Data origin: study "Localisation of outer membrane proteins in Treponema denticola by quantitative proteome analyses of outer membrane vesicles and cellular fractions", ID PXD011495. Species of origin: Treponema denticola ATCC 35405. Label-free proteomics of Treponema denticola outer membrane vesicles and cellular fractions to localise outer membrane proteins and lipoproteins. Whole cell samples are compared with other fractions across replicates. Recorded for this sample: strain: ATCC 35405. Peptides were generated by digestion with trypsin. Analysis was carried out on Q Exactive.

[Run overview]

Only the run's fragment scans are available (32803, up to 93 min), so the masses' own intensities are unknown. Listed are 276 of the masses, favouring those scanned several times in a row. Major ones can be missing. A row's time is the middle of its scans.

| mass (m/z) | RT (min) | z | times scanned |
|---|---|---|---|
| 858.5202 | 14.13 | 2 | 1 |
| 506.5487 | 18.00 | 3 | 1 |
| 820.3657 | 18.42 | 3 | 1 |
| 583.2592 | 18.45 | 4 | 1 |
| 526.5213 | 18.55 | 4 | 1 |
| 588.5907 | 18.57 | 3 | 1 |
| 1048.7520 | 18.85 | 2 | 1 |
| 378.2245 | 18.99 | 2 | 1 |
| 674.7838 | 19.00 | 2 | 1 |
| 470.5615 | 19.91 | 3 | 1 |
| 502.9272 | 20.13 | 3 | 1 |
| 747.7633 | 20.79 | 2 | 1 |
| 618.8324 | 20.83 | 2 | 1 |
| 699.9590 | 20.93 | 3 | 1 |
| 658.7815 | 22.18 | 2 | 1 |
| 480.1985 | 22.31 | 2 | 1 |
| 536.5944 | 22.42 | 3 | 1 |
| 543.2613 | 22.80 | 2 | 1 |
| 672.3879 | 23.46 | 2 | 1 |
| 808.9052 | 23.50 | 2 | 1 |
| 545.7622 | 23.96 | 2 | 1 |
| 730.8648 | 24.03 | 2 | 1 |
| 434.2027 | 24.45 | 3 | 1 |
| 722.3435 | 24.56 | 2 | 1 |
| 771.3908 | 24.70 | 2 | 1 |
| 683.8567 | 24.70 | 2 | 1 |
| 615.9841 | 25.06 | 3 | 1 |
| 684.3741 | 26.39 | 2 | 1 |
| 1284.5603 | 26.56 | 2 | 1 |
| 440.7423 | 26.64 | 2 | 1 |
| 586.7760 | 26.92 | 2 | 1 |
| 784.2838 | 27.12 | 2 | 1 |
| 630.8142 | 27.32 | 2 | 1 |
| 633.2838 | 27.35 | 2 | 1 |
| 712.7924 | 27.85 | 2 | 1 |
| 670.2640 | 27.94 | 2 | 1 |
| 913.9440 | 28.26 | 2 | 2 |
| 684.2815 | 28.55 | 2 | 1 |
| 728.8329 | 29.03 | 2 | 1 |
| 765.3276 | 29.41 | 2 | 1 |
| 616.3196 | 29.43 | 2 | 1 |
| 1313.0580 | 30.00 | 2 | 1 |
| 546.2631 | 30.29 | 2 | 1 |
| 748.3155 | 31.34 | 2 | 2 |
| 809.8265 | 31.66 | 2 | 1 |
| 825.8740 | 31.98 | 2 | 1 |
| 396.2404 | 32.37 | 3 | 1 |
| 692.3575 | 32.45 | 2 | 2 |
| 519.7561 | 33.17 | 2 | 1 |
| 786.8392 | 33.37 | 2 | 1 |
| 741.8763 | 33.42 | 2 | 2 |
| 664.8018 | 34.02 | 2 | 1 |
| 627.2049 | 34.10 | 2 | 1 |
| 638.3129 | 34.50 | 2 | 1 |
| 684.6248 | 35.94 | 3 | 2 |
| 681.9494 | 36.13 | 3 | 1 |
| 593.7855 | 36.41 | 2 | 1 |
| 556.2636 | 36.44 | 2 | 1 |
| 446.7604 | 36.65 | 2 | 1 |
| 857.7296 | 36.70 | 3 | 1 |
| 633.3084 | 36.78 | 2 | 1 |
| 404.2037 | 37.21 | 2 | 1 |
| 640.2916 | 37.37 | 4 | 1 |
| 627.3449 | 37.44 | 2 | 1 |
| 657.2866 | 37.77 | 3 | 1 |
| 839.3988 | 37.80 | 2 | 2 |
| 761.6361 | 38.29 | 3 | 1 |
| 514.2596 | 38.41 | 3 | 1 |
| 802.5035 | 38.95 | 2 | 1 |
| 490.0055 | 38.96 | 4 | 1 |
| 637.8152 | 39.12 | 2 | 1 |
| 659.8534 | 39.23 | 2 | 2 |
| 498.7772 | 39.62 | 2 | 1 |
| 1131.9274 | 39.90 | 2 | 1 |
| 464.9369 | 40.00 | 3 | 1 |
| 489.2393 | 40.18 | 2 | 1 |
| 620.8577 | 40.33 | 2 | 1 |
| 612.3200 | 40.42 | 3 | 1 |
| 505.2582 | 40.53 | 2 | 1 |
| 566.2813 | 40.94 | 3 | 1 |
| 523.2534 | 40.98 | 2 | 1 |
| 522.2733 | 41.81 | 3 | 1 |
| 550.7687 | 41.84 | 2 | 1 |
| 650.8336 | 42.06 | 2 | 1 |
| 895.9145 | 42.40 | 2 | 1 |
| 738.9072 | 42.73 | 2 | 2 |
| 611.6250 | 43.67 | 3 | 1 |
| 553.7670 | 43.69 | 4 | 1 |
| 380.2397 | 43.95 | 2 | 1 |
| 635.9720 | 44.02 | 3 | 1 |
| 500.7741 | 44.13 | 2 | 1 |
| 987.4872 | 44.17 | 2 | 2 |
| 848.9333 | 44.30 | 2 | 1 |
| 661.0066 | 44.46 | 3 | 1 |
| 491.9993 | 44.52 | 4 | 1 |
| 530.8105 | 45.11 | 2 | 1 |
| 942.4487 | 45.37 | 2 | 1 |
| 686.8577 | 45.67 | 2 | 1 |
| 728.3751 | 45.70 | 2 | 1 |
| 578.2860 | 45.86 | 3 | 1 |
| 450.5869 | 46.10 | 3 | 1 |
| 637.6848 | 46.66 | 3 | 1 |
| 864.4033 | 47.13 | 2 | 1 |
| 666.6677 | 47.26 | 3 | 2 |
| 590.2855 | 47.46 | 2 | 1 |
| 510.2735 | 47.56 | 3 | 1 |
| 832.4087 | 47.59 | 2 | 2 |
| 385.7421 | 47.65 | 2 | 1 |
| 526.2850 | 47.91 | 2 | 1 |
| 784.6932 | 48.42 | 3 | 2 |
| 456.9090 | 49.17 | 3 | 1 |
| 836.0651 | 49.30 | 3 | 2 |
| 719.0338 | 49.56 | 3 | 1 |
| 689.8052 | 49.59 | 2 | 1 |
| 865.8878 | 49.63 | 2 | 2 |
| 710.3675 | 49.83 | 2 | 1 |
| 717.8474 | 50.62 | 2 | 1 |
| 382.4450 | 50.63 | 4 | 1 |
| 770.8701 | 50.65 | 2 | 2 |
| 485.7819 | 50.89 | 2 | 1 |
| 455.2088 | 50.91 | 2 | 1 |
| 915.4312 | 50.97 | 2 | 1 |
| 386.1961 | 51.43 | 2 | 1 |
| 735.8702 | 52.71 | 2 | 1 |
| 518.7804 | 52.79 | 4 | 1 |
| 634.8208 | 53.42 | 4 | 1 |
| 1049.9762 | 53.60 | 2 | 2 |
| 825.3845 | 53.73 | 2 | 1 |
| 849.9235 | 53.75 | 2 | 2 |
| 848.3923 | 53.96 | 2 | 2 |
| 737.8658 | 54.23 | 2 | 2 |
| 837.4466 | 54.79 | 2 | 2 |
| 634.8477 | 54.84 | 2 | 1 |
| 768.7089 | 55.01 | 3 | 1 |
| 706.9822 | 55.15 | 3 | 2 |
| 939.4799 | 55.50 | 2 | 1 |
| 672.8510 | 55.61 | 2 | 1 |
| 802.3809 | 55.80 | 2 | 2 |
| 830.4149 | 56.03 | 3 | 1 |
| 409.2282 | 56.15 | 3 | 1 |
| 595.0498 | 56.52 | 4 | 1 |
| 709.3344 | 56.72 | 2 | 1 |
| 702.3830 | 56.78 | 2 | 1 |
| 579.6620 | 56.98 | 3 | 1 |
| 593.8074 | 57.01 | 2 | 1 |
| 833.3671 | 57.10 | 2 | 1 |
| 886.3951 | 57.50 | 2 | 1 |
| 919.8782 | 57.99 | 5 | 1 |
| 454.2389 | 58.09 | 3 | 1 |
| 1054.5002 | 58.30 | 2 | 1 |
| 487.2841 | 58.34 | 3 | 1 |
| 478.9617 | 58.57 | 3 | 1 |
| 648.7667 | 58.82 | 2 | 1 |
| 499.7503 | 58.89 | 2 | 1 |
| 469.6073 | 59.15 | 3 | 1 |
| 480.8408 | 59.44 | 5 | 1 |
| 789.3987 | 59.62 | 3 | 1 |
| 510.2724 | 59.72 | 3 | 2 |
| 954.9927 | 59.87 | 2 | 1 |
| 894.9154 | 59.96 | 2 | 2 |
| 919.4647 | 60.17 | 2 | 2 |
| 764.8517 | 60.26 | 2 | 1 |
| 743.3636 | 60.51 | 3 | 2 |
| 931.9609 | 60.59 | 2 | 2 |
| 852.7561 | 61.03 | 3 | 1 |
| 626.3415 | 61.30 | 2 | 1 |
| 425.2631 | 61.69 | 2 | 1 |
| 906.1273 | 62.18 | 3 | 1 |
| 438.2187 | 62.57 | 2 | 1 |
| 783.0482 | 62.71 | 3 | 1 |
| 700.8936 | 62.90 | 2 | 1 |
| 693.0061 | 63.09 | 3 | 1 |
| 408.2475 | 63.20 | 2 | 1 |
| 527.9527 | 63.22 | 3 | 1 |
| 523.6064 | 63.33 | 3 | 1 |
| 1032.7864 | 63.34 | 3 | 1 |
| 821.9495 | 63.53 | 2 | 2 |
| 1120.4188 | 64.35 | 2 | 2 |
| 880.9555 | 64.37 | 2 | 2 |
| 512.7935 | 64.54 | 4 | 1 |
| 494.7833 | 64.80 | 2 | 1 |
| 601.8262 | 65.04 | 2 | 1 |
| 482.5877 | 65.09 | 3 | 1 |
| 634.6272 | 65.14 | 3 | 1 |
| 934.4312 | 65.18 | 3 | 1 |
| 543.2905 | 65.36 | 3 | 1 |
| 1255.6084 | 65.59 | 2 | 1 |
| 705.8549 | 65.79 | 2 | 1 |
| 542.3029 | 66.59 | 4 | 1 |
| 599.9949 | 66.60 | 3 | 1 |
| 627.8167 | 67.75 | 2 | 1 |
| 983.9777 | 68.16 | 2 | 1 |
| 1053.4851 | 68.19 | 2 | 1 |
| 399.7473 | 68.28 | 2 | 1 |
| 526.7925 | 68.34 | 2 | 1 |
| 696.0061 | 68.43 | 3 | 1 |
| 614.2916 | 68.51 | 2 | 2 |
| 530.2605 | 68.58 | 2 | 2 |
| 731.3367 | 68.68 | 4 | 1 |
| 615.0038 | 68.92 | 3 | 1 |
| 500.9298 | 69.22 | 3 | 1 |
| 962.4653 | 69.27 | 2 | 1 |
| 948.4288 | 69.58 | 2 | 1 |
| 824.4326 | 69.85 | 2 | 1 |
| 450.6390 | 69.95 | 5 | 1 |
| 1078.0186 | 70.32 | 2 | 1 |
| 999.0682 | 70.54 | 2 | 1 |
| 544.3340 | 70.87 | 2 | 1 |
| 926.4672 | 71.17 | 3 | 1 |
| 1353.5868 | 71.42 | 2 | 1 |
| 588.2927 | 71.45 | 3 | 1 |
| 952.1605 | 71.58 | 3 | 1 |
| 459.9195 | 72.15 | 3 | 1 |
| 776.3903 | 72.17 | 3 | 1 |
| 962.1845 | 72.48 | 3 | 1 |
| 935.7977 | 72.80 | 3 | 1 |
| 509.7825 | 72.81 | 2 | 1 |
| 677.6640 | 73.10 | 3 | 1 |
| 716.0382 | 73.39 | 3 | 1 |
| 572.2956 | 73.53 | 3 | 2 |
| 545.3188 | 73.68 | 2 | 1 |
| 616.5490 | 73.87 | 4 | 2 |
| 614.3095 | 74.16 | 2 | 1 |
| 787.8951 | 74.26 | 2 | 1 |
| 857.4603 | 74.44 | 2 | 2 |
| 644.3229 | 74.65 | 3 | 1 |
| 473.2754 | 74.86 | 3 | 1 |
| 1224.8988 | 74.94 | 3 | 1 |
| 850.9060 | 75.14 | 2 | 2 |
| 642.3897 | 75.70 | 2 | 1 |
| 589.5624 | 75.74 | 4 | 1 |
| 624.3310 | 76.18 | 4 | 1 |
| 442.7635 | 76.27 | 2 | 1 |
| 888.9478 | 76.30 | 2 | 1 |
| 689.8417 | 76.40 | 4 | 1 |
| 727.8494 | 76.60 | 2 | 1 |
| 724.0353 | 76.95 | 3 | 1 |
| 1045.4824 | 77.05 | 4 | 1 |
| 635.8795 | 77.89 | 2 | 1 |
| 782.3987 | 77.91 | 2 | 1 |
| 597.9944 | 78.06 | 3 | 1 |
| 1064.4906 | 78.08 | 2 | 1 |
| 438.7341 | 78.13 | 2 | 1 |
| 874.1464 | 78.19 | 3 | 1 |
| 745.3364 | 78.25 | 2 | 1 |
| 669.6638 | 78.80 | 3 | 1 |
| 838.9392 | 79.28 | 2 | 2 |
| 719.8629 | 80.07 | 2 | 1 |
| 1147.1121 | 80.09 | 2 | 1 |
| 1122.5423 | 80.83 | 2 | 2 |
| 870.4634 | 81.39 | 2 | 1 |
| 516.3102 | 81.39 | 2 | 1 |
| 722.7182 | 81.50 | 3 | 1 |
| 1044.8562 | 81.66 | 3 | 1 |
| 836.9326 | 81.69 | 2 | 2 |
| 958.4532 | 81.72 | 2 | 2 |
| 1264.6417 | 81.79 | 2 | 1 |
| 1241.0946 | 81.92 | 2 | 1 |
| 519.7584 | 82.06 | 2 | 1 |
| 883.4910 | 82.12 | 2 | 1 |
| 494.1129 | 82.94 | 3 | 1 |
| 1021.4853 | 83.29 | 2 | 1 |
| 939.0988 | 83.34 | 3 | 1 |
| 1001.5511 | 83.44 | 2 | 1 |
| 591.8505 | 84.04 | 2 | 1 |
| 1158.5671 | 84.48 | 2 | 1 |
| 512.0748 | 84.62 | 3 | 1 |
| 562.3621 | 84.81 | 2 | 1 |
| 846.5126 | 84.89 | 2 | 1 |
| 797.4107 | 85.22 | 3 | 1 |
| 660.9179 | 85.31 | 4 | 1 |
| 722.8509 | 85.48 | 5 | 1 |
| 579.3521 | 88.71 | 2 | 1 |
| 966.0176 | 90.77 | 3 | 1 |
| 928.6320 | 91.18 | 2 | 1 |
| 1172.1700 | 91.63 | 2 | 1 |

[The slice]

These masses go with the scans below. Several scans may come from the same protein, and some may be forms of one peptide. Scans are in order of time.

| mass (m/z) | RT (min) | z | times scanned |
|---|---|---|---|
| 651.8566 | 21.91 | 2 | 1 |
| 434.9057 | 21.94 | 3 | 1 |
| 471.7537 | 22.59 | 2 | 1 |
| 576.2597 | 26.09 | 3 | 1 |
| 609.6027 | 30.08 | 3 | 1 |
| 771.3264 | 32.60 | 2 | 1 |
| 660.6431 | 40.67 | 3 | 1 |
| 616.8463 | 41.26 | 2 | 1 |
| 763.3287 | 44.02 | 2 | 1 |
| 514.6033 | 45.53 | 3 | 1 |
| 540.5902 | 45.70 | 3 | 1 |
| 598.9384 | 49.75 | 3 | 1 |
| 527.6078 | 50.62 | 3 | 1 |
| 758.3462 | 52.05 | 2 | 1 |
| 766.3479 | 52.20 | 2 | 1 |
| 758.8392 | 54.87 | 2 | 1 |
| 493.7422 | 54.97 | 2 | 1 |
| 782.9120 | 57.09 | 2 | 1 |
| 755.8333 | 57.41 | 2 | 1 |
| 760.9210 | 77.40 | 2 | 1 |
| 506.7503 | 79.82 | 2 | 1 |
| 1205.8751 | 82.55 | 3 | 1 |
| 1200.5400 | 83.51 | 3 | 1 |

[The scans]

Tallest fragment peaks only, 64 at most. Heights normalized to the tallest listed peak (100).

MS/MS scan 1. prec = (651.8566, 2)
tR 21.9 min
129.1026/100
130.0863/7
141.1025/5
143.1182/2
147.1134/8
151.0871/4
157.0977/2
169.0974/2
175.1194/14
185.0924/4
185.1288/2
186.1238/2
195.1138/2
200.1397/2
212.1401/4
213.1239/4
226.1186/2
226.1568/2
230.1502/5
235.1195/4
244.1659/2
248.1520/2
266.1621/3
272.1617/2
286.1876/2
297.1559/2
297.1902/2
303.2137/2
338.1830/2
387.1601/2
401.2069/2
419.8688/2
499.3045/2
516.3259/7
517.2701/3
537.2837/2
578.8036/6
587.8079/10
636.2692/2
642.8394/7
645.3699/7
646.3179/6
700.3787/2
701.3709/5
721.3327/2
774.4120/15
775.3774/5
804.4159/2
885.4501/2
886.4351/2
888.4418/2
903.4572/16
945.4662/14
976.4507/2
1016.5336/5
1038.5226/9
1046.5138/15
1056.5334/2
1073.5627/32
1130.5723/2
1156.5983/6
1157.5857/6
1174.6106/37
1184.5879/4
Assigned peaks: 129.1026 is y1-H2O | 130.0863 is y1-NH3 | 147.1134 is y1 | 212.1401 is b2-H2O | 213.1239 is b2-NH3 | 230.1502 is b2 | 272.1617 is int TGL | 286.1876 is y2-NH3 | 303.2137 is y2 | 401.2069 is int TGLE | 499.3045 is y4-NH3 | 516.3259 is y4 | 537.2837 is y9²⁺ | 578.8036 is b10²⁺ | 587.8079 is y10²⁺ | 645.3699 is y5 | 774.4120 is y6 | 885.4501 is y7-H2O | 886.4351 is y7-NH3 | 903.4572 is y7 | 1016.5336 is y8 | 1056.5334 is y9-NH3 | 1073.5627 is y9 | 1156.5983 is b10 | 1157.5857 is y10-NH3 | 1174.6106 is y10
Proposed sequence: KTGLEEENVRK
Reliability: 0.99
Protein: dTDP-glucose 4,6-dehydratase (rfbB, Q73MR6)

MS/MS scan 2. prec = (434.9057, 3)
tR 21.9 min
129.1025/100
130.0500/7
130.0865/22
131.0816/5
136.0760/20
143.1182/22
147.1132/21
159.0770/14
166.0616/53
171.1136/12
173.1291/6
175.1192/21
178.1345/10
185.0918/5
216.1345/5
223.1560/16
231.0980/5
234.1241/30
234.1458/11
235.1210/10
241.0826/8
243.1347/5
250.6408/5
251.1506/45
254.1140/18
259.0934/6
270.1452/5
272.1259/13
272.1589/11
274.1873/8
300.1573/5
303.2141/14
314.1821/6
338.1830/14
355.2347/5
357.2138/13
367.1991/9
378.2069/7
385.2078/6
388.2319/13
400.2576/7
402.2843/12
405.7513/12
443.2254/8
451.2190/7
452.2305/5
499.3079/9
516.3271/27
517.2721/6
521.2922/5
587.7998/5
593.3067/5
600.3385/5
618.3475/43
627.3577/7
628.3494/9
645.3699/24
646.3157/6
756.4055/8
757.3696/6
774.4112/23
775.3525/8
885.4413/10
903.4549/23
Same neutral mass as scan 1, in a different charge state and at about the same time. The peaks in common include that scan's y1, y2, y4, y5, y6, y7 and y10²⁺.
Assigned peaks: 129.1025 is y1-H2O | 130.0865 is y1-NH3 | 147.1132 is y1 | 270.1452 is b3-NH3 | 272.1589 is int TGL | 300.1573 is int GLE | 303.2141 is y2 | 314.1821 is y5-H2O²⁺ | 400.2576 is b4 | 402.2843 is y3 | 443.2254 is y7-H2O²⁺ | 451.2190 is b8²⁺ | 452.2305 is y7²⁺ | 516.3271 is y4 | 587.7998 is y10²⁺ | 627.3577 is y5-H2O | 628.3494 is y5-NH3 | 645.3699 is y5 | 756.4055 is y6-H2O | 774.4112 is y6 | 885.4413 is y7-H2O | 903.4549 is y7
Proposed sequence: KTGLEEENVRK
Reliability: 0.99
Protein: dTDP-glucose 4,6-dehydratase (rfbB, Q73MR6)

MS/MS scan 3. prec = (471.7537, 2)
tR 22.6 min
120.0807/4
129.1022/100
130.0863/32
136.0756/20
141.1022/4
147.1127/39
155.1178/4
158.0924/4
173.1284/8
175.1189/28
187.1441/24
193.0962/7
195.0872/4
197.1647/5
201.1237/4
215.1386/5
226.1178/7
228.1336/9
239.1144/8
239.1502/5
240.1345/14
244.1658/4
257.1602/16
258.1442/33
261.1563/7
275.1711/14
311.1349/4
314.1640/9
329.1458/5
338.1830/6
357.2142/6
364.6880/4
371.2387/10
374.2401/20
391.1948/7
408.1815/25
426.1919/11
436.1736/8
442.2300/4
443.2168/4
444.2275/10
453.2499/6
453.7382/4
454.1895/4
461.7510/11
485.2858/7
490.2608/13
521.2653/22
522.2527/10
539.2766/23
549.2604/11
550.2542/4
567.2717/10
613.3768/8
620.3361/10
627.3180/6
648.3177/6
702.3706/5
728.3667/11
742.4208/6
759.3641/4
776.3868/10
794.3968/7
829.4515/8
Assigned peaks: 158.0924 is y1-NH3 | 175.1189 is y1 | 187.1441 is a2 | 215.1386 is b2 | 314.1640 is y5²⁺ | 364.6880 is y6²⁺ | 391.1948 is y3 | 453.2499 is b4 | 490.2608 is y4 | 627.3180 is y5 | 728.3667 is y6
Proposed sequence: TITHVTDR
Reliability: 0.95
Protein: dTDP-glucose 4,6-dehydratase (rfbB, Q73MR6)

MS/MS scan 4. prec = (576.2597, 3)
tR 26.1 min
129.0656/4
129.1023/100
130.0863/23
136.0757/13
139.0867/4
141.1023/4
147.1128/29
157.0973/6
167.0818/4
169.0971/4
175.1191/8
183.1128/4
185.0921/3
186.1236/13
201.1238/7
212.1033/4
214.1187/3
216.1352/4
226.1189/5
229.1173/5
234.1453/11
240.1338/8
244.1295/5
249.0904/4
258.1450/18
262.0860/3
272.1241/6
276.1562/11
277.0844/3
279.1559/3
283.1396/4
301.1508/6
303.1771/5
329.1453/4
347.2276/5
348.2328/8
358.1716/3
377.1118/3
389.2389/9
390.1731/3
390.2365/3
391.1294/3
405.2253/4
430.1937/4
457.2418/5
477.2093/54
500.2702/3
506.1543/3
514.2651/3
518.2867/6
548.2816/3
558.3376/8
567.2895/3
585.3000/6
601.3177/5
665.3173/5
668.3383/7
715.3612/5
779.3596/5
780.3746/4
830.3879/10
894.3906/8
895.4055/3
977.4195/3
Assigned peaks: 129.1023 is y1-H2O | 130.0863 is y1-NH3 | 147.1128 is y1 | 169.0971 is b2-NH3 | 186.1236 is b2 | 214.1187 is int GVG | 258.1450 is y2-H2O | 272.1241 is int DGV | 276.1562 is y2 | 283.1396 is b3-H2O | 301.1508 is b3 | 329.1453 is int DGVG | 358.1716 is b4 | 377.1118 is int M(ox)DN | 389.2389 is y3 | 391.1294 is int NM(ox)E | 457.2418 is b5 | 500.2702 is y4-H2O | 506.1543 is int DNM(ox)E | 514.2651 is b6 | 518.2867 is y4 | 567.2895 is b7-H2O | 585.3000 is b7 | 601.3177 is y5-CH4SO | 665.3173 is y5 | 668.3383 is b8-H2O | 715.3612 is y6-CH4SO | 779.3596 is y6 | 830.3879 is y7-CH4SO | 894.3906 is y7 | 977.4195 is y8-CH4SO
Proposed sequence: GKDGVGATM(ox)DNM(ox)ELEK
Reliability: 0.99
Protein: Elongation factor G 2 (fusA2, Q73NV3)

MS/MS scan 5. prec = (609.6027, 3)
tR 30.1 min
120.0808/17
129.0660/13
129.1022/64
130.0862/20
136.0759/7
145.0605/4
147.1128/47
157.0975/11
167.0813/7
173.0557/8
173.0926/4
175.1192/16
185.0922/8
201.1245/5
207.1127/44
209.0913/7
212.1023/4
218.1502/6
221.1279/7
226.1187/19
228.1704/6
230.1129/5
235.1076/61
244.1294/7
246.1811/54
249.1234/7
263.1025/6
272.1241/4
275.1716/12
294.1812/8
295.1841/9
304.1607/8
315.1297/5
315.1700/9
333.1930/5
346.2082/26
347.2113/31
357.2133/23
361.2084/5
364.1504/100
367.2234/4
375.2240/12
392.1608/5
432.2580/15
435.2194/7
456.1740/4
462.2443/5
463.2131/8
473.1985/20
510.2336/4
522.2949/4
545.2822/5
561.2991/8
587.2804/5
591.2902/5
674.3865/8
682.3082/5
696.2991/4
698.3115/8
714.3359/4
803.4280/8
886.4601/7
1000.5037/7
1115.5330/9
Assigned peaks: 145.0605 is a2 | 173.0557 is b2 | 175.1192 is y1 | 244.1294 is a3 | 272.1241 is b3 | 304.1607 is y2 | 432.2580 is y3 | 561.2991 is y4 | 674.3865 is y5 | 803.4280 is y6 | 886.4601 is y7-CH4SO | 1000.5037 is y8-CH4SO | 1115.5330 is y9-CH4SO
Proposed sequence: DGVGATM(ox)DNM(ox)ELEKER
Reliability: 0.90
Protein: Elongation factor G 2 (fusA2, Q73NV3)

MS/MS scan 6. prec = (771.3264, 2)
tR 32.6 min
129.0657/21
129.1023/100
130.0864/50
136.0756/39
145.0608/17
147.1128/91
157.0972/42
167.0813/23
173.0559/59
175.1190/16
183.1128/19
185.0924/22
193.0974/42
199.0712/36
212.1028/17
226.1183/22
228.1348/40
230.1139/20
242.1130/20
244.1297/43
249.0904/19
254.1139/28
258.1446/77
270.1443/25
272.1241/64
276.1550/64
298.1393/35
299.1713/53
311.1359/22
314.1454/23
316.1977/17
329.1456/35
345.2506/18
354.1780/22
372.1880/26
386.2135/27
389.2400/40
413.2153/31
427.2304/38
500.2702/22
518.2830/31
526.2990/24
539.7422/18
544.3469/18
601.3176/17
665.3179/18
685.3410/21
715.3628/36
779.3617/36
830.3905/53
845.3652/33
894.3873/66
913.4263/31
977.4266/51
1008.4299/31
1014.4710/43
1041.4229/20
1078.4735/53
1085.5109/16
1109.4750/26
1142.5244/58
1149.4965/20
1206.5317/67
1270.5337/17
Relative to scan 4, this peptide measures about 185.12 Da lighter. Shared peaks include that scan's y1, y2, y3, y4, y5, y6 and y7. Shifted by that mass: that scan's b4 to 173.0559 (b2 here), b5 to 272.1241 (b3 here), b6 to 329.1456 (b4 here).
Assigned peaks: 129.1023 is y1-H2O | 130.0864 is y1-NH3 | 145.0608 is a2 | 147.1128 is y1 | 173.0559 is b2 | 212.1028 is int GAT-H2O | 228.1348 is int VGA | 230.1139 is int GAT | 244.1297 is a3 | 254.1139 is b3-H2O | 258.1446 is y2-H2O | 272.1241 is b3 | 276.1550 is y2 | 311.1359 is b4-H2O | 329.1456 is b4 | 389.2400 is y3 | 500.2702 is y4-H2O | 518.2830 is y4 | 601.3176 is y5-CH4SO | 665.3179 is y5 | 715.3628 is y6-CH4SO | 779.3617 is y6 | 830.3905 is y7-CH4SO | 894.3873 is y7 | 977.4266 is y8-CH4SO | 1041.4229 is y8 | 1078.4735 is y9-CH4SO | 1206.5317 is y11-CH4SO | 1270.5337 is y11
Proposed sequence: DGVGATM(ox)DNM(ox)ELEK
Reliability: 0.99
Protein: Elongation factor G 2 (fusA2, Q73NV3)

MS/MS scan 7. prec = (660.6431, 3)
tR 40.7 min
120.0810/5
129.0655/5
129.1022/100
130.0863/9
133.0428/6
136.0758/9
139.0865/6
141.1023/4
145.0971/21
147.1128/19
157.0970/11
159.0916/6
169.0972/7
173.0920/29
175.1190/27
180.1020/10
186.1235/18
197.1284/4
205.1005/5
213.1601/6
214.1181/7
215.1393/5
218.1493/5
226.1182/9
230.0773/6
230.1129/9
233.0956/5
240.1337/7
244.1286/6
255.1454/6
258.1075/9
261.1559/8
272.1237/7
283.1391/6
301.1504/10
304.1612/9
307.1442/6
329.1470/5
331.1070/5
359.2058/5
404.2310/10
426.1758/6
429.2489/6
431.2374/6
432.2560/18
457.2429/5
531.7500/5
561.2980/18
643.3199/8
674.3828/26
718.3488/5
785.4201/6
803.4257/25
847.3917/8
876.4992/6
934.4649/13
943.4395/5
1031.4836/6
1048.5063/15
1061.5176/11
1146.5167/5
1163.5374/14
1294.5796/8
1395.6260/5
Relative to scan 5, the neutral mass is about 153.12 Da heavier. The peaks in common include that scan's y1, y2, y3, y4, y5 and y6.
Assigned peaks: 169.0972 is b2-NH3 | 175.1190 is y1 | 186.1235 is b2 | 214.1181 is int GVG | 230.1129 is int GAT | 272.1237 is int DGV | 283.1391 is b3-H2O | 301.1504 is b3 | 304.1612 is y2 | 329.1470 is int DGVG | 432.2560 is y3 | 457.2429 is b5 | 561.2980 is y4 | 674.3828 is y5 | 785.4201 is y6-H2O | 803.4257 is y6 | 934.4649 is y7 | 1031.4836 is y8-NH3 | 1048.5063 is y8 | 1146.5167 is y9-NH3 | 1163.5374 is y9 | 1294.5796 is y10 | 1395.6260 is y11
Proposed sequence: GKDGVGATMDNMELEKER
Reliability: 0.99
Protein: Elongation factor G 2 (fusA2, Q73NV3)

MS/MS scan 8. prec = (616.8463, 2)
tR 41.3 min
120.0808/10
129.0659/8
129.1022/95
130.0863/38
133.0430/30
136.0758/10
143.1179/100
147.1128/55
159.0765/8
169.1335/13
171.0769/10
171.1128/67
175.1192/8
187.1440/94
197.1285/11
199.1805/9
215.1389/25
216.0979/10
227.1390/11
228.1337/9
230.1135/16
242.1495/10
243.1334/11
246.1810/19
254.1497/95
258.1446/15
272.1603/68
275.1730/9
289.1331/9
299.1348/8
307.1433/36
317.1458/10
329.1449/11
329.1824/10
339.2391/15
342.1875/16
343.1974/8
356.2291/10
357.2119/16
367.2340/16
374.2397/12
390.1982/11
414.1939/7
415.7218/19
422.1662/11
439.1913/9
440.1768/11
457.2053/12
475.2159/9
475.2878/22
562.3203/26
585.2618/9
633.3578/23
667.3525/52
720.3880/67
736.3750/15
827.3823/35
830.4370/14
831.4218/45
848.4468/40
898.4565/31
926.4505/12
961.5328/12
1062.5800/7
Assigned peaks: 129.1022 is y1-H2O | 130.0863 is y1-NH3 | 143.1179 is a2 | 147.1128 is y1 | 159.0765 is int SA | 171.1128 is b2 | 187.1440 is int IT-CO | 197.1285 is int IT-H2O | 215.1389 is int IT | 216.0979 is int QS | 228.1337 is int QV | 230.1135 is int TQ | 242.1495 is int IQ | 246.1810 is y2 | 254.1497 is b3-H2O | 272.1603 is b3 | 299.1348 is int STQ-H2O | 317.1458 is int STQ | 329.1824 is int IQS | 343.1974 is int TIQ | 356.2291 is y3-H2O | 357.2119 is y3-NH3 | 367.2340 is b4-H2O | 374.2397 is y3 | 415.7218 is y8-H2O²⁺ | 475.2878 is y4 | 562.3203 is y5 | 633.3578 is y6 | 720.3880 is y7 | 830.4370 is y8-H2O | 831.4218 is y8-NH3 | 848.4468 is y8 | 961.5328 is y9 | 1062.5800 is y10
Proposed sequence: GITIQSASTQVK
Reliability: 0.99
Protein: Elongation factor G 2 (fusA2, Q73NV3)

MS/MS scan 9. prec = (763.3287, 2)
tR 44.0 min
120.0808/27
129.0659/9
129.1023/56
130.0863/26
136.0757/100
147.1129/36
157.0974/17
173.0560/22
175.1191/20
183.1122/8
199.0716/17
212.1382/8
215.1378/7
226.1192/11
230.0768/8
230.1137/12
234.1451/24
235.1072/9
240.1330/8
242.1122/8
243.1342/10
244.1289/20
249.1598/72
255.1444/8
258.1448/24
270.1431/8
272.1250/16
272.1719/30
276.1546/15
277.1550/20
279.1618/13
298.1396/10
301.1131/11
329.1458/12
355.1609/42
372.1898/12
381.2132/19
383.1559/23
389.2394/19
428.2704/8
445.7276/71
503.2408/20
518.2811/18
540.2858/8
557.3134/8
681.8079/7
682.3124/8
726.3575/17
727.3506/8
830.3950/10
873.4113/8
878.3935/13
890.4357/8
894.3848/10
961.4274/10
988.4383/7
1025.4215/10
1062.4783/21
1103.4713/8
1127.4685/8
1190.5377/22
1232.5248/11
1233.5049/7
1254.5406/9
Against scan 6, the neutral mass is about 16.00 Da lighter. The peaks in common include that scan's b2, b3, b4, y1, y2, y3 and y4. Shifted by that mass: that scan's y7 to 878.3935, y8 to 1025.4215, y11 to 1254.5406.
Assigned peaks: 129.1023 is y1-H2O | 130.0863 is y1-NH3 | 147.1129 is y1 | 173.0560 is b2 | 230.1137 is int GAT | 244.1289 is a3 | 258.1448 is y2-H2O | 272.1250 is b3 | 276.1546 is y2 | 329.1458 is b4 | 389.2394 is y3 | 518.2811 is y4 | 878.3935 is y7 | 961.4274 is y8-CH4SO | 1025.4215 is y8 | 1062.4783 is y9-CH4SO | 1190.5377 is y11-CH4SO | 1254.5406 is y11
Proposed sequence: DGVGATM(ox)DNMELEK
Reliability: 0.85
Runners-up: DGVGATMDNM(ox)ELEK (confidence 0.10)
Too few site-determining ions to place the modification firmly.
Protein: Elongation factor G 2 (fusA2, Q73NV3)

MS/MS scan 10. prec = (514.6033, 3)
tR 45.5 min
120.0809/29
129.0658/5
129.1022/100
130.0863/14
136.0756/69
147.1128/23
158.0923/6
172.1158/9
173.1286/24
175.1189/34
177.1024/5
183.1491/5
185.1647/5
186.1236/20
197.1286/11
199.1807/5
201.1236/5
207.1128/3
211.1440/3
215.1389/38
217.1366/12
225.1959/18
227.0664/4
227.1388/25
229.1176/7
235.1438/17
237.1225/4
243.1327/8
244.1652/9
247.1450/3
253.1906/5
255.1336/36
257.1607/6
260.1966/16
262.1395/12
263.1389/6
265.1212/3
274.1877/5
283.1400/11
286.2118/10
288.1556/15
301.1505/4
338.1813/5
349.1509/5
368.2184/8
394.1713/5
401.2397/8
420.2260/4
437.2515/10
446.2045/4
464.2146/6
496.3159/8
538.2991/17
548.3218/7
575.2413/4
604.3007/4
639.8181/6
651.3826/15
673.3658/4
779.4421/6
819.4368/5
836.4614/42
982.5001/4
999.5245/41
Assigned peaks: 136.0756 is immonium Y | 158.0923 is y1-NH3 | 175.1189 is y1 | 215.1389 is a2 | 243.1327 is b2 | 257.1607 is y2-NH3 | 263.1389 is b5-H2O²⁺ | 274.1877 is y2 | 301.1505 is int DGK | 349.1509 is int YGQ | 420.2260 is y3-NH3 | 437.2515 is y3 | 464.2146 is int DGKY | 538.2991 is y4 | 651.3826 is y5 | 779.4421 is y6 | 819.4368 is y7-NH3 | 836.4614 is y7 | 982.5001 is y8-NH3 | 999.5245 is y8
Proposed sequence: LEDGKYGQLTYVR
Reliability: 0.99
Protein: Elongation factor G 2 (fusA2, Q73NV3)

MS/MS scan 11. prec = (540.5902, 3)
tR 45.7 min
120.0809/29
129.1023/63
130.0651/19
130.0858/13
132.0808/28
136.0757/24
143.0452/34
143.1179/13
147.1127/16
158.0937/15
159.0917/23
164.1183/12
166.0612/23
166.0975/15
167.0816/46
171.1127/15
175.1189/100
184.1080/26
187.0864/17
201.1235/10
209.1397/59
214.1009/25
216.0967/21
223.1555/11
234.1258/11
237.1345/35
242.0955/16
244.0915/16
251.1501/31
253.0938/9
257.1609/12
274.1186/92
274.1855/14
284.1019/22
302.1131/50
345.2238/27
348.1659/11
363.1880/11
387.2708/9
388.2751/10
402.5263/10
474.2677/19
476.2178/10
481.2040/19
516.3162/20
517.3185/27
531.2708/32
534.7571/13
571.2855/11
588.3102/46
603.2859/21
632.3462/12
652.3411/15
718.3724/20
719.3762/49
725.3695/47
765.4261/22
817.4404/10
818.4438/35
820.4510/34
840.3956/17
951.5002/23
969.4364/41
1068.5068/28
Assigned peaks: 158.0937 is y1-NH3 | 159.0917 is immonium W | 175.1189 is y1 | 257.1609 is y2-NH3 | 274.1186 is a2 | 274.1855 is y2 | 284.1019 is b2-H2O | 302.1131 is b2 | 345.2238 is y3 | 363.1880 is y6²⁺ | 402.5263 is y10³⁺ | 474.2677 is y4 | 476.2178 is y8-H2O²⁺ | 481.2040 is int HVED | 534.7571 is y9²⁺ | 571.2855 is y5-NH3 | 588.3102 is y5 | 603.2859 is y10²⁺ | 725.3695 is y6 | 840.3956 is y7 | 969.4364 is y8 | 1068.5068 is y9
Proposed sequence: DWIHVEDHNEAVR
Reliability: 0.99
Protein: dTDP-glucose 4,6-dehydratase (rfbB, Q73MR6)

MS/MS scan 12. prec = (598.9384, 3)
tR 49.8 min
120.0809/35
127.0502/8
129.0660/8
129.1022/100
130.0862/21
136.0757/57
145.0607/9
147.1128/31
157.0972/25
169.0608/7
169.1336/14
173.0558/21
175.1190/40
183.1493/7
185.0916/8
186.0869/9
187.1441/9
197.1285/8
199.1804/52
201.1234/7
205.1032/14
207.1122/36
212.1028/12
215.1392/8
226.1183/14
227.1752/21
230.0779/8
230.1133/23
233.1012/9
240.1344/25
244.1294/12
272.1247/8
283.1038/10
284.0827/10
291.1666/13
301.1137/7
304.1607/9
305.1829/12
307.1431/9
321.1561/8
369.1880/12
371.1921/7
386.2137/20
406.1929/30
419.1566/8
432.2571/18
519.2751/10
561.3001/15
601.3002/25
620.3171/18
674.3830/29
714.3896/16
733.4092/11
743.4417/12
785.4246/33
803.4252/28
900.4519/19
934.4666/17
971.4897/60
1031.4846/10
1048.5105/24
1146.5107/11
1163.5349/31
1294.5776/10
Against scan 5, this peptide measures about 31.99 Da lighter. Shared peaks include that scan's b2, b3, y1, y2, y3, y4, y5 and y6.
Assigned peaks: 145.0607 is a2 | 173.0558 is b2 | 175.1190 is y1 | 212.1028 is int GAT-H2O | 230.1133 is int GAT | 244.1294 is a3 | 272.1247 is b3 | 304.1607 is y2 | 419.1566 is int ATMD | 432.2571 is y3 | 561.3001 is y4 | 674.3830 is y5 | 803.4252 is y6 | 934.4666 is y7 | 1031.4846 is y8-NH3 | 1048.5105 is y8 | 1146.5107 is y9-NH3 | 1163.5349 is y9 | 1294.5776 is y10
Proposed sequence: DGVGATMDNMELEKER
Reliability: 0.99
Protein: Elongation factor G 2 (fusA2, Q73NV3)

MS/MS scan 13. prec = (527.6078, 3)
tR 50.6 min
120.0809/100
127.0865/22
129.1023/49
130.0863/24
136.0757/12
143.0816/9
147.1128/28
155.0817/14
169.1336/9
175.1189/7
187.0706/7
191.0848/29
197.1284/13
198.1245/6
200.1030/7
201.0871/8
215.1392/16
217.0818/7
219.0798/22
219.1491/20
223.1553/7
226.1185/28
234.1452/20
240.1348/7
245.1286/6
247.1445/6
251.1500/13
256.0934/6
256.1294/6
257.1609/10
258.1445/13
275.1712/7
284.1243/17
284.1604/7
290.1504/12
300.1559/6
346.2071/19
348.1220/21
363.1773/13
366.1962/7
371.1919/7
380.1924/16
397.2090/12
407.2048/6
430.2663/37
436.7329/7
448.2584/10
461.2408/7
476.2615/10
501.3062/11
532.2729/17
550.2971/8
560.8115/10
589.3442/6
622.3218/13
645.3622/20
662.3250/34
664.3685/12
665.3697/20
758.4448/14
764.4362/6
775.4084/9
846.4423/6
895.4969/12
Assigned peaks: 129.1023 is y1-H2O | 130.0863 is y1-NH3 | 147.1128 is y1 | 155.0817 is b2-CH4SO | 191.0848 is a2 | 219.0798 is b2 | 257.1609 is y2-H2O | 258.1445 is y2-NH3 | 275.1712 is y2 | 284.1243 is b3-CH4SO | 300.1559 is int LAD | 346.2071 is y3 | 348.1220 is b3 | 363.1773 is int PQH | 371.1919 is int LADA | 397.2090 is b4-CH4SO | 448.2584 is y8²⁺ | 461.2408 is y4 | 476.2615 is int IPQH | 532.2729 is y5 | 560.8115 is y10²⁺ | 589.3442 is int PQHLL | 622.3218 is b6-CH4SO | 645.3622 is y6 | 758.4448 is y7 | 895.4969 is y8
Proposed sequence: M(ox)AEIPQHLLADAQK
Reliability: 0.99
Protein: Elongation factor G 2 (fusA2, Q73NV3)
Probably mixed in: AAFVYAPVSK, 2+, precursor 526.79. Ions: 143.0816 is b2 | 234.1452 is y2 | 290.1504 is b3 | 430.2663 is y4 | 501.3062 is y5 | 664.3685 is y6

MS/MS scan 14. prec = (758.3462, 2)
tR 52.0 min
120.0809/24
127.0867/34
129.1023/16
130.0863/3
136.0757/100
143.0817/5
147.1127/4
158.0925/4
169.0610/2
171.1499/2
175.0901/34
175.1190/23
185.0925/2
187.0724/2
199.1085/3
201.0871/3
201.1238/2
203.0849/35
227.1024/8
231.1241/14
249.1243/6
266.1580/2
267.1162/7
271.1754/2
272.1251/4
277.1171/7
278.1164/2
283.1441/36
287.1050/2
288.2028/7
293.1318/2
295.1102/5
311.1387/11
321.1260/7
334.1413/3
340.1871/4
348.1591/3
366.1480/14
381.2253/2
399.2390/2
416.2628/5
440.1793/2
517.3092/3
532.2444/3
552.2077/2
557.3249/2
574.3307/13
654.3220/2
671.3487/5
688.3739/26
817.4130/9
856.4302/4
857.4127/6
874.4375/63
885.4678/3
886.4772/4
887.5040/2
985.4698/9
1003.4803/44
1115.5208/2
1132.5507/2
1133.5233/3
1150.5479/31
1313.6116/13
Assigned peaks: 120.0809 is immonium F | 136.0757 is immonium Y | 158.0925 is y1-NH3 | 169.0610 is int EG-H2O | 175.0901 is a2 | 175.1190 is y1 | 187.0724 is int EG | 203.0849 is b2 | 249.1243 is int FE-CO | 267.1162 is int MY-CO | 271.1754 is y2-NH3 | 277.1171 is int FE | 283.1441 is int YF-CO | 288.2028 is y2 | 295.1102 is int MY | 311.1387 is int YF | 334.1413 is int FEG | 366.1480 is b3 | 399.2390 is y3-NH3 | 416.2628 is y3 | 440.1793 is int YFE | 517.3092 is y4 | 574.3307 is y5 | 671.3487 is y6-NH3 | 688.3739 is y6 | 817.4130 is y7 | 856.4302 is y8-H2O | 857.4127 is y8-NH3 | 874.4375 is y8 | 985.4698 is y9-H2O | 1003.4803 is y9 | 1133.5233 is y10-NH3 | 1150.5479 is y10 | 1313.6116 is y11
Proposed sequence: AMYFEGENGTQIR
Reliability: 0.99
Protein: Elongation factor G 2 (fusA2, Q73NV3)

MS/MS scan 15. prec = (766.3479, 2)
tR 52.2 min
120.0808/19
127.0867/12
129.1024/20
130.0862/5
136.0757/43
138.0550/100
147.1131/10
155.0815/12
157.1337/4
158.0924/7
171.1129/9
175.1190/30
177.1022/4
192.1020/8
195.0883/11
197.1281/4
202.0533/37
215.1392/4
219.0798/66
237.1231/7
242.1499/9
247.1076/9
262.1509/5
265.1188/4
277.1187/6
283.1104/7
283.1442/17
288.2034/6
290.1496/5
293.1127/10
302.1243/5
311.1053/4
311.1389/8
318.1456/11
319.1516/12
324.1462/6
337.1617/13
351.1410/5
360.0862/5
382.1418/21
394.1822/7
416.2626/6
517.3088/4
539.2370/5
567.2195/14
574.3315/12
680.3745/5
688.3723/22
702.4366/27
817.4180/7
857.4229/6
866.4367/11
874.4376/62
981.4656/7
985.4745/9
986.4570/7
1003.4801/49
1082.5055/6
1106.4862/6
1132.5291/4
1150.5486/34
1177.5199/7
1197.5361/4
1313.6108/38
Against scan 14, this peptide measures about 16.00 Da heavier. The peaks in common include scan 14's y4, y5, y6, y7, y8, y9, y10 and y11. Shifted by that mass: scan 14's b3 to 382.1418.
Assigned peaks: 120.0808 is immonium F | 136.0757 is immonium Y | 155.0815 is b2-CH4SO | 158.0924 is y1-NH3 | 175.1190 is y1 | 219.0798 is b2 | 242.1499 is int QI | 277.1187 is int FE | 283.1104 is int M(ox)Y-CO | 283.1442 is int YF-CO | 288.2034 is y2 | 311.1053 is int M(ox)Y | 311.1389 is int YF | 318.1456 is b3-CH4SO | 382.1418 is b3 | 416.2626 is y3 | 517.3088 is y4 | 574.3315 is y5 | 688.3723 is y6 | 817.4180 is y7 | 874.4376 is y8 | 985.4745 is y9-H2O | 986.4570 is y9-NH3 | 1003.4801 is y9 | 1132.5291 is y10-H2O | 1150.5486 is y10 | 1313.6108 is y11
Proposed sequence: AM(ox)YFEGENGTQIR
Reliability: 0.99
Protein: Elongation factor G 2 (fusA2, Q73NV3)

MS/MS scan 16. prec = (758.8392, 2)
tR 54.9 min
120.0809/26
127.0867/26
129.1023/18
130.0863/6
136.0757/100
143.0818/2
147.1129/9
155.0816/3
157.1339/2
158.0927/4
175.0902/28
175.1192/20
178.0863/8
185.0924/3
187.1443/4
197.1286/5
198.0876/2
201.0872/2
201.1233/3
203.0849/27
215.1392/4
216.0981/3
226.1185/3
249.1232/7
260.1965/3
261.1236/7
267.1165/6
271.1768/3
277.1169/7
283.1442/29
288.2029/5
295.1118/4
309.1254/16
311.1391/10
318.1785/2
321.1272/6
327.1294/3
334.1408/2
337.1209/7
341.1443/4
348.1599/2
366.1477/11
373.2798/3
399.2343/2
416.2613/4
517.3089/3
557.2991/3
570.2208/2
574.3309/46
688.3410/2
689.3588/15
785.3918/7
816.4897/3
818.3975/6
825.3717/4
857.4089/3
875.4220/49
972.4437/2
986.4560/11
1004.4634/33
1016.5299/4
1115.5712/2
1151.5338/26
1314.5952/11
Relative to scan 14, the neutral mass is about 0.99 Da heavier. The peaks in common include scan 14's b2, b3, y1, y2, y3, y4 and y5. Moved by the same mass: scan 14's y6 to 689.3588, y7 to 818.3975, y8 to 875.4220, y9 to 1004.4634, y10 to 1151.5338.
Assigned peaks: 120.0809 is immonium F | 136.0757 is immonium Y | 158.0927 is y1-NH3 | 175.0902 is a2 | 175.1192 is y1 | 203.0849 is b2 | 249.1232 is int FE-CO | 267.1165 is int MY-CO | 271.1768 is y2-NH3 | 277.1169 is int FE | 283.1442 is int YF-CO | 288.2029 is y2 | 295.1118 is int MY | 311.1391 is int YF | 334.1408 is int FEG | 366.1477 is b3 | 399.2343 is y3-NH3 | 416.2613 is y3 | 517.3089 is y4 | 557.2991 is y5-NH3 | 574.3309 is y5 | 689.3588 is y6 | 818.3975 is y7 | 857.4089 is y8-H2O | 875.4220 is y8 | 986.4560 is y9-H2O | 1004.4634 is y9 | 1151.5338 is y10 | 1314.5952 is y11
Proposed sequence: AMYFEGEN(deam)GTQIR
Reliability: 0.99
Protein: Elongation factor G 2 (fusA2, Q73NV3)

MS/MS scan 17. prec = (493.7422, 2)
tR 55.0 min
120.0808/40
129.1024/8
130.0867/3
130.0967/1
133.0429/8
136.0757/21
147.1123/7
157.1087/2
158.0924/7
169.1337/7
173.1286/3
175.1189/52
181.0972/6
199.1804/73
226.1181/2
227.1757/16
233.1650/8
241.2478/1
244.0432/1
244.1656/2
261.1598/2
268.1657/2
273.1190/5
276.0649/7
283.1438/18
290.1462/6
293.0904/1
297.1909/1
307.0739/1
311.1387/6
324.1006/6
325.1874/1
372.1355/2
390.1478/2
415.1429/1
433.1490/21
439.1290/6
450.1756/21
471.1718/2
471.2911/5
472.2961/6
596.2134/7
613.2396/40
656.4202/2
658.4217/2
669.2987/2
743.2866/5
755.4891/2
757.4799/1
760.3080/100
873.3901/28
Assigned peaks: 120.0808 is immonium F | 133.0429 is immonium C(cam) | 136.0757 is immonium Y | 157.1087 is y1-H2O | 158.0924 is y1-NH3 | 175.1189 is y1 | 199.1804 is a2 | 227.1757 is b2 | 233.1650 is int LF-CO | 261.1598 is int LF | 273.1190 is y2-NH3 | 276.0649 is int C(cam)D | 283.1438 is int FY-CO | 290.1462 is y2 | 311.1387 is int FY | 324.1006 is int YC(cam) | 433.1490 is y3-NH3 | 439.1290 is int YC(cam)D | 450.1756 is y3 | 471.1718 is int FYC(cam) | 596.2134 is y4-NH3 | 613.2396 is y4 | 743.2866 is y5-NH3 | 760.3080 is y5 | 873.3901 is y6
Proposed sequence: ILFYC(cam)DR
Reliability: 0.99
Protein: Elongation factor G 2 (fusA2, Q73NV3)

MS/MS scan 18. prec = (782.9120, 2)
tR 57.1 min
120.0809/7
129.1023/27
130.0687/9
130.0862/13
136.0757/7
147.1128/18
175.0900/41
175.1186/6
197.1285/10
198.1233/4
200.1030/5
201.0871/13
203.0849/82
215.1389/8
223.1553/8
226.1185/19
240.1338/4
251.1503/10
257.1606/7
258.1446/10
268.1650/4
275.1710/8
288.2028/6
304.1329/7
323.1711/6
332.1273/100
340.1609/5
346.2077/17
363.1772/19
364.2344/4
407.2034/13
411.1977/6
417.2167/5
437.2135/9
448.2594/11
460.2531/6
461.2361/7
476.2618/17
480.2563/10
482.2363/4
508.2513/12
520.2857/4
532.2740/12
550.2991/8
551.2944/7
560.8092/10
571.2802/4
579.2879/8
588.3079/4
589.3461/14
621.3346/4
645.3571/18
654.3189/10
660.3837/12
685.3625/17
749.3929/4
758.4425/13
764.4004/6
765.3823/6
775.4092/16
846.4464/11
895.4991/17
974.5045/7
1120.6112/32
Relative to scan 13, this peptide measures about 15.99 Da lighter. The peaks in common include scan 13's y2, y3, y4, y5, y6, y7, y8 and y10²⁺. Shifted by that mass: that scan's b2 to 203.0849, b3 to 332.1273.
Assigned peaks: 129.1023 is y1-H2O | 130.0862 is y1-NH3 | 147.1128 is y1 | 175.0900 is a2 | 198.1233 is int PQ-CO | 200.1030 is int AQ | 201.0871 is int AE | 203.0849 is b2 | 223.1553 is int HL-CO | 226.1185 is int PQ | 251.1503 is int HL | 257.1606 is y2-H2O | 258.1446 is y2-NH3 | 275.1710 is y2 | 304.1329 is a3 | 332.1273 is b3 | 346.2077 is y3 | 363.1772 is int PQH | 364.2344 is int HLL | 461.2361 is y4 | 476.2618 is int IPQH | 532.2740 is y5 | 560.8092 is y10²⁺ | 589.3461 is int PQHLL | 645.3571 is y6 | 660.3837 is int PQHLLA | 758.4425 is y7 | 895.4991 is y8 | 1120.6112 is y10
Proposed sequence: MAEIPQHLLADAQK
Reliability: 0.99
Protein: Elongation factor G 2 (fusA2, Q73NV3)

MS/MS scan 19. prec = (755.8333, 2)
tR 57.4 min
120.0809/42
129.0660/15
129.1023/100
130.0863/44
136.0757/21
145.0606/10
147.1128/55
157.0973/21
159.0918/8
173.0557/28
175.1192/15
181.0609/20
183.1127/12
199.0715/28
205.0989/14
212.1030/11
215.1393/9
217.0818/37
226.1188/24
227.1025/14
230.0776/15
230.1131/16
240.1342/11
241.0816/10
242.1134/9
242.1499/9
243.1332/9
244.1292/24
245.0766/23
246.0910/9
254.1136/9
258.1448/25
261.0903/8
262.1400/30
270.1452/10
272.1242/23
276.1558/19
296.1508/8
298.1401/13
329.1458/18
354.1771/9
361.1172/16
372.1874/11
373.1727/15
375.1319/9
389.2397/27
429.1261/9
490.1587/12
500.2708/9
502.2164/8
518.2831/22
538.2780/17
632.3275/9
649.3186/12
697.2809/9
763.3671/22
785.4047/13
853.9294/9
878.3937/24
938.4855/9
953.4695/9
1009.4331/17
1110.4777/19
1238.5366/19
Assigned peaks: 129.1023 is y1-H2O | 130.0863 is y1-NH3 | 145.0606 is a2 | 147.1128 is y1 | 173.0557 is b2 | 212.1030 is int GAT-H2O | 230.1131 is int GAT | 244.1292 is a3 | 254.1136 is b3-H2O | 258.1448 is y2-H2O | 272.1242 is b3 | 276.1558 is y2 | 329.1458 is b4 | 361.1172 is int MDN | 375.1319 is int NME | 389.2397 is y3 | 490.1587 is int DNME | 500.2708 is y4-H2O | 518.2831 is y4 | 649.3186 is y5 | 763.3671 is y6 | 878.3937 is y7 | 1009.4331 is y8 | 1110.4777 is y9 | 1238.5366 is y11
Proposed sequence: DGVGATMDNMELEK via the M+1 peak
Reliability: 0.99
Protein: Elongation factor G 2 (fusA2, Q73NV3)

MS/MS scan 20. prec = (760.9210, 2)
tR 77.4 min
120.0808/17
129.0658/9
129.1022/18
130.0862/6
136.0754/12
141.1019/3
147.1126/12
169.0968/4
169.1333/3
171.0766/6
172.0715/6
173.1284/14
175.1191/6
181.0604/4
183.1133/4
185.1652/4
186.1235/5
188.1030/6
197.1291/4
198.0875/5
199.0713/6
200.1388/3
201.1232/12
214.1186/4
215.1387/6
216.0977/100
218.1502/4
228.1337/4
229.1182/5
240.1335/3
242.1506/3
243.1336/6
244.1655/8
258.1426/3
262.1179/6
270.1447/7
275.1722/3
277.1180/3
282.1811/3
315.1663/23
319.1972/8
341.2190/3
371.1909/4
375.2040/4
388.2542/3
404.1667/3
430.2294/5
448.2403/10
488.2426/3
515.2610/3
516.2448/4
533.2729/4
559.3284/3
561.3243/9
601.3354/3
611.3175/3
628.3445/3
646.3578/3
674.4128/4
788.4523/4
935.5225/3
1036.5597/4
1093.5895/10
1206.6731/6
Assigned peaks: 120.0808 is immonium F | 129.1022 is y1-H2O | 130.0862 is y1-NH3 | 147.1126 is y1 | 186.1235 is int NV-CO | 188.1030 is a2 | 198.0875 is b2-H2O | 199.0713 is b2-NH3 | 200.1388 is y2-H2O | 201.1232 is y2-NH3 | 214.1186 is int NV | 215.1387 is int LE-CO | 216.0977 is b2 | 218.1502 is y2 | 228.1337 is int NL | 243.1336 is int LE | 262.1179 is int FN | 315.1663 is b3 | 319.1972 is y3 | 341.2190 is int NLL | 375.2040 is int FNL | 430.2294 is y4-H2O | 448.2403 is y4 | 561.3243 is y5 | 674.4128 is y6 | 788.4523 is y7 | 935.5225 is y8 | 1036.5597 is y9 | 1093.5895 is y10 | 1206.6731 is y11
Proposed sequence: TNVLGTFNLLETAK
Reliability: 0.99
Protein: dTDP-glucose 4,6-dehydratase (rfbB, Q73MR6)

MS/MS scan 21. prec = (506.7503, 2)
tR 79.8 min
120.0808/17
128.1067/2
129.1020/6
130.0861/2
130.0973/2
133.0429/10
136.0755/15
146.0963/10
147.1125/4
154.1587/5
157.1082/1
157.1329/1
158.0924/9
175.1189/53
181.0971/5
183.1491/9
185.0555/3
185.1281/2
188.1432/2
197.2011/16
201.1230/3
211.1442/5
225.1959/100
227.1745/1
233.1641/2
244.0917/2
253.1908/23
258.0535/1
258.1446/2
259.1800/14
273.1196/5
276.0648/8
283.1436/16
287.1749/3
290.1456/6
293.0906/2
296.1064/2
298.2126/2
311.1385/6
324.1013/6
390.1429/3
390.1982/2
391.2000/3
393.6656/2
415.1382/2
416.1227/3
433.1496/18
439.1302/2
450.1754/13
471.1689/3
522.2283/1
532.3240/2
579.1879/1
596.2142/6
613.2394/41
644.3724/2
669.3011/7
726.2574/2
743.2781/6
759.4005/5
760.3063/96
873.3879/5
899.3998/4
Compared with scan 17, the neutral mass is about 26.02 Da heavier. The peaks in common include that scan's y1, y2, y3, y4, y5 and y6. Shifted by that mass: that scan's b2 to 253.1908.
Assigned peaks: 120.0808 is immonium F | 133.0429 is immonium C(cam) | 136.0755 is immonium Y | 157.1082 is y1-H2O | 158.0924 is y1-NH3 | 175.1189 is y1 | 225.1959 is a2 | 253.1908 is b2 | 273.1196 is y2-NH3 | 276.0648 is int C(cam)D | 283.1436 is int FY-CO | 290.1456 is y2 | 296.1064 is int YC(cam)-CO | 311.1385 is int FY | 324.1013 is int YC(cam) | 433.1496 is y3-NH3 | 439.1302 is int YC(cam)D | 450.1754 is y3 | 471.1689 is int FYC(cam) | 596.2142 is y4-NH3 | 613.2394 is y4 | 743.2781 is y5-NH3 | 760.3063 is y5 | 873.3879 is y6
Proposed sequence: (+26)-ILFYC(cam)DR
Reliability: 0.85
Protein: Elongation factor G 2 (fusA2, Q73NV3)

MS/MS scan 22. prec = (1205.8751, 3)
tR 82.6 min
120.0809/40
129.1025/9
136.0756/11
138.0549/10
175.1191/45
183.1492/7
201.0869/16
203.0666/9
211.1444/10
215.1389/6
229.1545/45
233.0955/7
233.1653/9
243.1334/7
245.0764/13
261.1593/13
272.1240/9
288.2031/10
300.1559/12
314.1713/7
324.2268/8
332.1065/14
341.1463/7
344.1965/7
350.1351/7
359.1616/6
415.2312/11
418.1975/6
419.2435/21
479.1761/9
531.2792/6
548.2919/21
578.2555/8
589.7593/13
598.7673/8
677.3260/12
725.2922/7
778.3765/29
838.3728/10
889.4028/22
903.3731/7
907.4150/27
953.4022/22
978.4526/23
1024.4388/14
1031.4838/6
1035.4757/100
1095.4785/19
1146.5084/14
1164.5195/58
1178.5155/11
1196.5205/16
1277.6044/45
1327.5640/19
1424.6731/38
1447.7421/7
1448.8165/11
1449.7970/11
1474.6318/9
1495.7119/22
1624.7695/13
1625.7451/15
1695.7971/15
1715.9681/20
Assigned peaks: 120.0809 is immonium F | 136.0756 is immonium Y | 175.1191 is y1 | 201.0869 is int AE | 203.0666 is int SD | 215.1389 is int EL-CO | 233.0955 is int TM | 233.1653 is int FL-CO | 243.1334 is int EL | 245.0764 is int DE | 261.1593 is int FL | 272.1240 is int AEA | 288.2031 is y2 | 300.1559 is int IDA | 314.1713 is int ELA | 332.1065 is int SDE | 350.1351 is int FSD | 419.2435 is y3 | 479.1761 is int FSDE | 548.2919 is y4 | 578.2555 is b4 | 589.7593 is b10-H2O²⁺ | 598.7673 is b10²⁺ | 677.3260 is y5 | 725.2922 is b5 | 778.3765 is y6 | 838.3728 is b6 | 889.4028 is y7-H2O | 903.3731 is b15²⁺ | 907.4150 is y7 | 953.4022 is b7 | 978.4526 is y8 | 1024.4388 is b8 | 1031.4838 is b9-CH4SO | 1035.4757 is y9 | 1095.4785 is b9 | 1146.5084 is y10-H2O | 1164.5195 is y10 | 1178.5155 is b10-H2O | 1196.5205 is b10 | 1277.6044 is y11 | 1327.5640 is b11 | 1424.6731 is y12 | 1474.6318 is b12 | 1495.7119 is y13 | 1695.7971 is y15
Proposed sequence: YREEM(ox)IDAATMFSDELAEAFLEGAETEEMIR via the M+2 peak
Reliability: 0.99
Protein: Elongation factor G 2 (fusA2, Q73NV3)

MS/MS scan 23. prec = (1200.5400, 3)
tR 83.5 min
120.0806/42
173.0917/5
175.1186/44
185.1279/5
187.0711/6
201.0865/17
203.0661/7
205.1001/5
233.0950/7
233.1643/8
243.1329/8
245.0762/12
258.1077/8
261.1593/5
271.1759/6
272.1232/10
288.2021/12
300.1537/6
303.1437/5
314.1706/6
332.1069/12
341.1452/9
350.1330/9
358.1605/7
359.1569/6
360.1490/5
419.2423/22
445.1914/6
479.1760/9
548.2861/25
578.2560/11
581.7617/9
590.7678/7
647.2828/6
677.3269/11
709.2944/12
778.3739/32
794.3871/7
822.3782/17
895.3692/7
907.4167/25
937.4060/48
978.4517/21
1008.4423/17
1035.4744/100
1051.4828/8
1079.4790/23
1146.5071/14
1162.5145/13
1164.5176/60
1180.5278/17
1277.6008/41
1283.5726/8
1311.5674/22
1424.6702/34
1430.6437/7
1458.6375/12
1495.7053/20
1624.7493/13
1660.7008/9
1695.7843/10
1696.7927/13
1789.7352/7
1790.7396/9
Assigned peaks: 120.0806 is immonium F | 173.0917 is int AT | 175.1186 is y1 | 185.1279 is int LA | 187.0711 is int DA | 201.0865 is int AE | 203.0661 is int SD | 205.1001 is int TM-CO | 233.0950 is int TM | 233.1643 is int FL-CO | 243.1329 is int EL | 245.0762 is int DE | 258.1077 is int DAA | 261.1593 is int FL | 271.1759 is y2-NH3 | 272.1232 is int AEA | 288.2021 is y2 | 300.1537 is int IDA | 303.1437 is b2-NH3 | 314.1706 is int ELA | 332.1069 is int SDE | 350.1330 is int FSD | 358.1605 is int DEL | 359.1569 is int DAAT | 419.2423 is y3 | 445.1914 is int SDEL | 479.1760 is int FSDE | 548.2861 is y4 | 578.2560 is b4 | 581.7617 is b10-H2O²⁺ | 590.7678 is b10²⁺ | 647.2828 is b11-H2O²⁺ | 677.3269 is y5 | 709.2944 is b5 | 778.3739 is y6 | 794.3871 is a6 | 822.3782 is b6 | 895.3692 is b15²⁺ | 907.4167 is y7 | 937.4060 is b7 | 978.4517 is y8 | 1008.4423 is b8 | 1035.4744 is y9 | 1051.4828 is a9 | 1079.4790 is b9 | 1146.5071 is y10-H2O | 1162.5145 is b10-H2O | 1164.5176 is y10 | 1180.5278 is b10 | 1277.6008 is y11 | 1283.5726 is a11 | 1311.5674 is b11 | 1424.6702 is y12 | 1430.6437 is a12 | 1458.6375 is b12 | 1495.7053 is y13 | 1624.7493 is y14 | 1660.7008 is b14 | 1695.7843 is y15 | 1696.7927 is y15 isotope | 1789.7352 is b15 | 1790.7396 is b15 isotope
Proposed sequence: YREEMIDAATMFSDELAEAFLEGAETEEMIR via the M+2 peak
Reliability: 0.99
Protein: Elongation factor G 2 (fusA2, Q73NV3)

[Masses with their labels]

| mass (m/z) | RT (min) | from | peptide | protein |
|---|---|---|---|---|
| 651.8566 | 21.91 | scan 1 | KTGLEEENVRK | rfbB |
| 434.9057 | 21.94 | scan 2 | KTGLEEENVRK | rfbB |
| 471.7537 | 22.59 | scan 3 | TITHVTDR | rfbB |
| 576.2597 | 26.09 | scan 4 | GKDGVGATM(ox)DNM(ox)ELEK | fusA2 |
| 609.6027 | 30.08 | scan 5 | DGVGATM(ox)DNM(ox)ELEKER | fusA2 |
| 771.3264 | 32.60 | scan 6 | DGVGATM(ox)DNM(ox)ELEK | fusA2 |
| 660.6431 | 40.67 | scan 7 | GKDGVGATMDNMELEKER | fusA2 |
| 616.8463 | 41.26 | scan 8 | GITIQSASTQVK | fusA2 |
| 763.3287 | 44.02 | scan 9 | DGVGATM(ox)DNMELEK (site uncertain) | fusA2 |
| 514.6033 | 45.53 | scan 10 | LEDGKYGQLTYVR | fusA2 |
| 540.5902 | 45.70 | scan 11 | DWIHVEDHNEAVR | rfbB |
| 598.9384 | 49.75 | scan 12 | DGVGATMDNMELEKER | fusA2 |
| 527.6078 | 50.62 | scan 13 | M(ox)AEIPQHLLADAQK | fusA2 |
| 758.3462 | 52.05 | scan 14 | AMYFEGENGTQIR | fusA2 |
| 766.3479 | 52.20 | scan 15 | AM(ox)YFEGENGTQIR | fusA2 |
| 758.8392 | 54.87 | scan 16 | AMYFEGEN(deam)GTQIR | fusA2 |
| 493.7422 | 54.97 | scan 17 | ILFYC(cam)DR | fusA2 |
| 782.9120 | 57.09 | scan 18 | MAEIPQHLLADAQK | fusA2 |
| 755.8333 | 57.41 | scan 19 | DGVGATMDNMELEK via the M+1 peak | fusA2 |
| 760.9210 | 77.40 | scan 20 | TNVLGTFNLLETAK | rfbB |
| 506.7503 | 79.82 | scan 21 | (+26)-ILFYC(cam)DR | fusA2 |
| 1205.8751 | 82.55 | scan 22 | YREEM(ox)IDAATMFSDELAEAFLEGAETEEMIR via the M+2 peak | fusA2 |
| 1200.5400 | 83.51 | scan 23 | YREEMIDAATMFSDELAEAFLEGAETEEMIR via the M+2 peak | fusA2 |

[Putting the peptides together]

- Scans 1, 2, 3, 11 and 20: 4 peptides of dTDP-glucose 4,6-dehydratase (rfbB, Q73MR6). These scans cover residues 109-122, 233-245 and 281-299 of its 362 residues.
- Scans 4, 5, 6, 7, 8, 9, 10, 12, 13, 14, 15, 16, 17, 18, 19, 21, 22 and 23: 10 peptides of Elongation factor G 2 (fusA2, Q73NV3). These scans cover residues 28-34, 43-72, 184-241 and 315-327 of its 695 residues.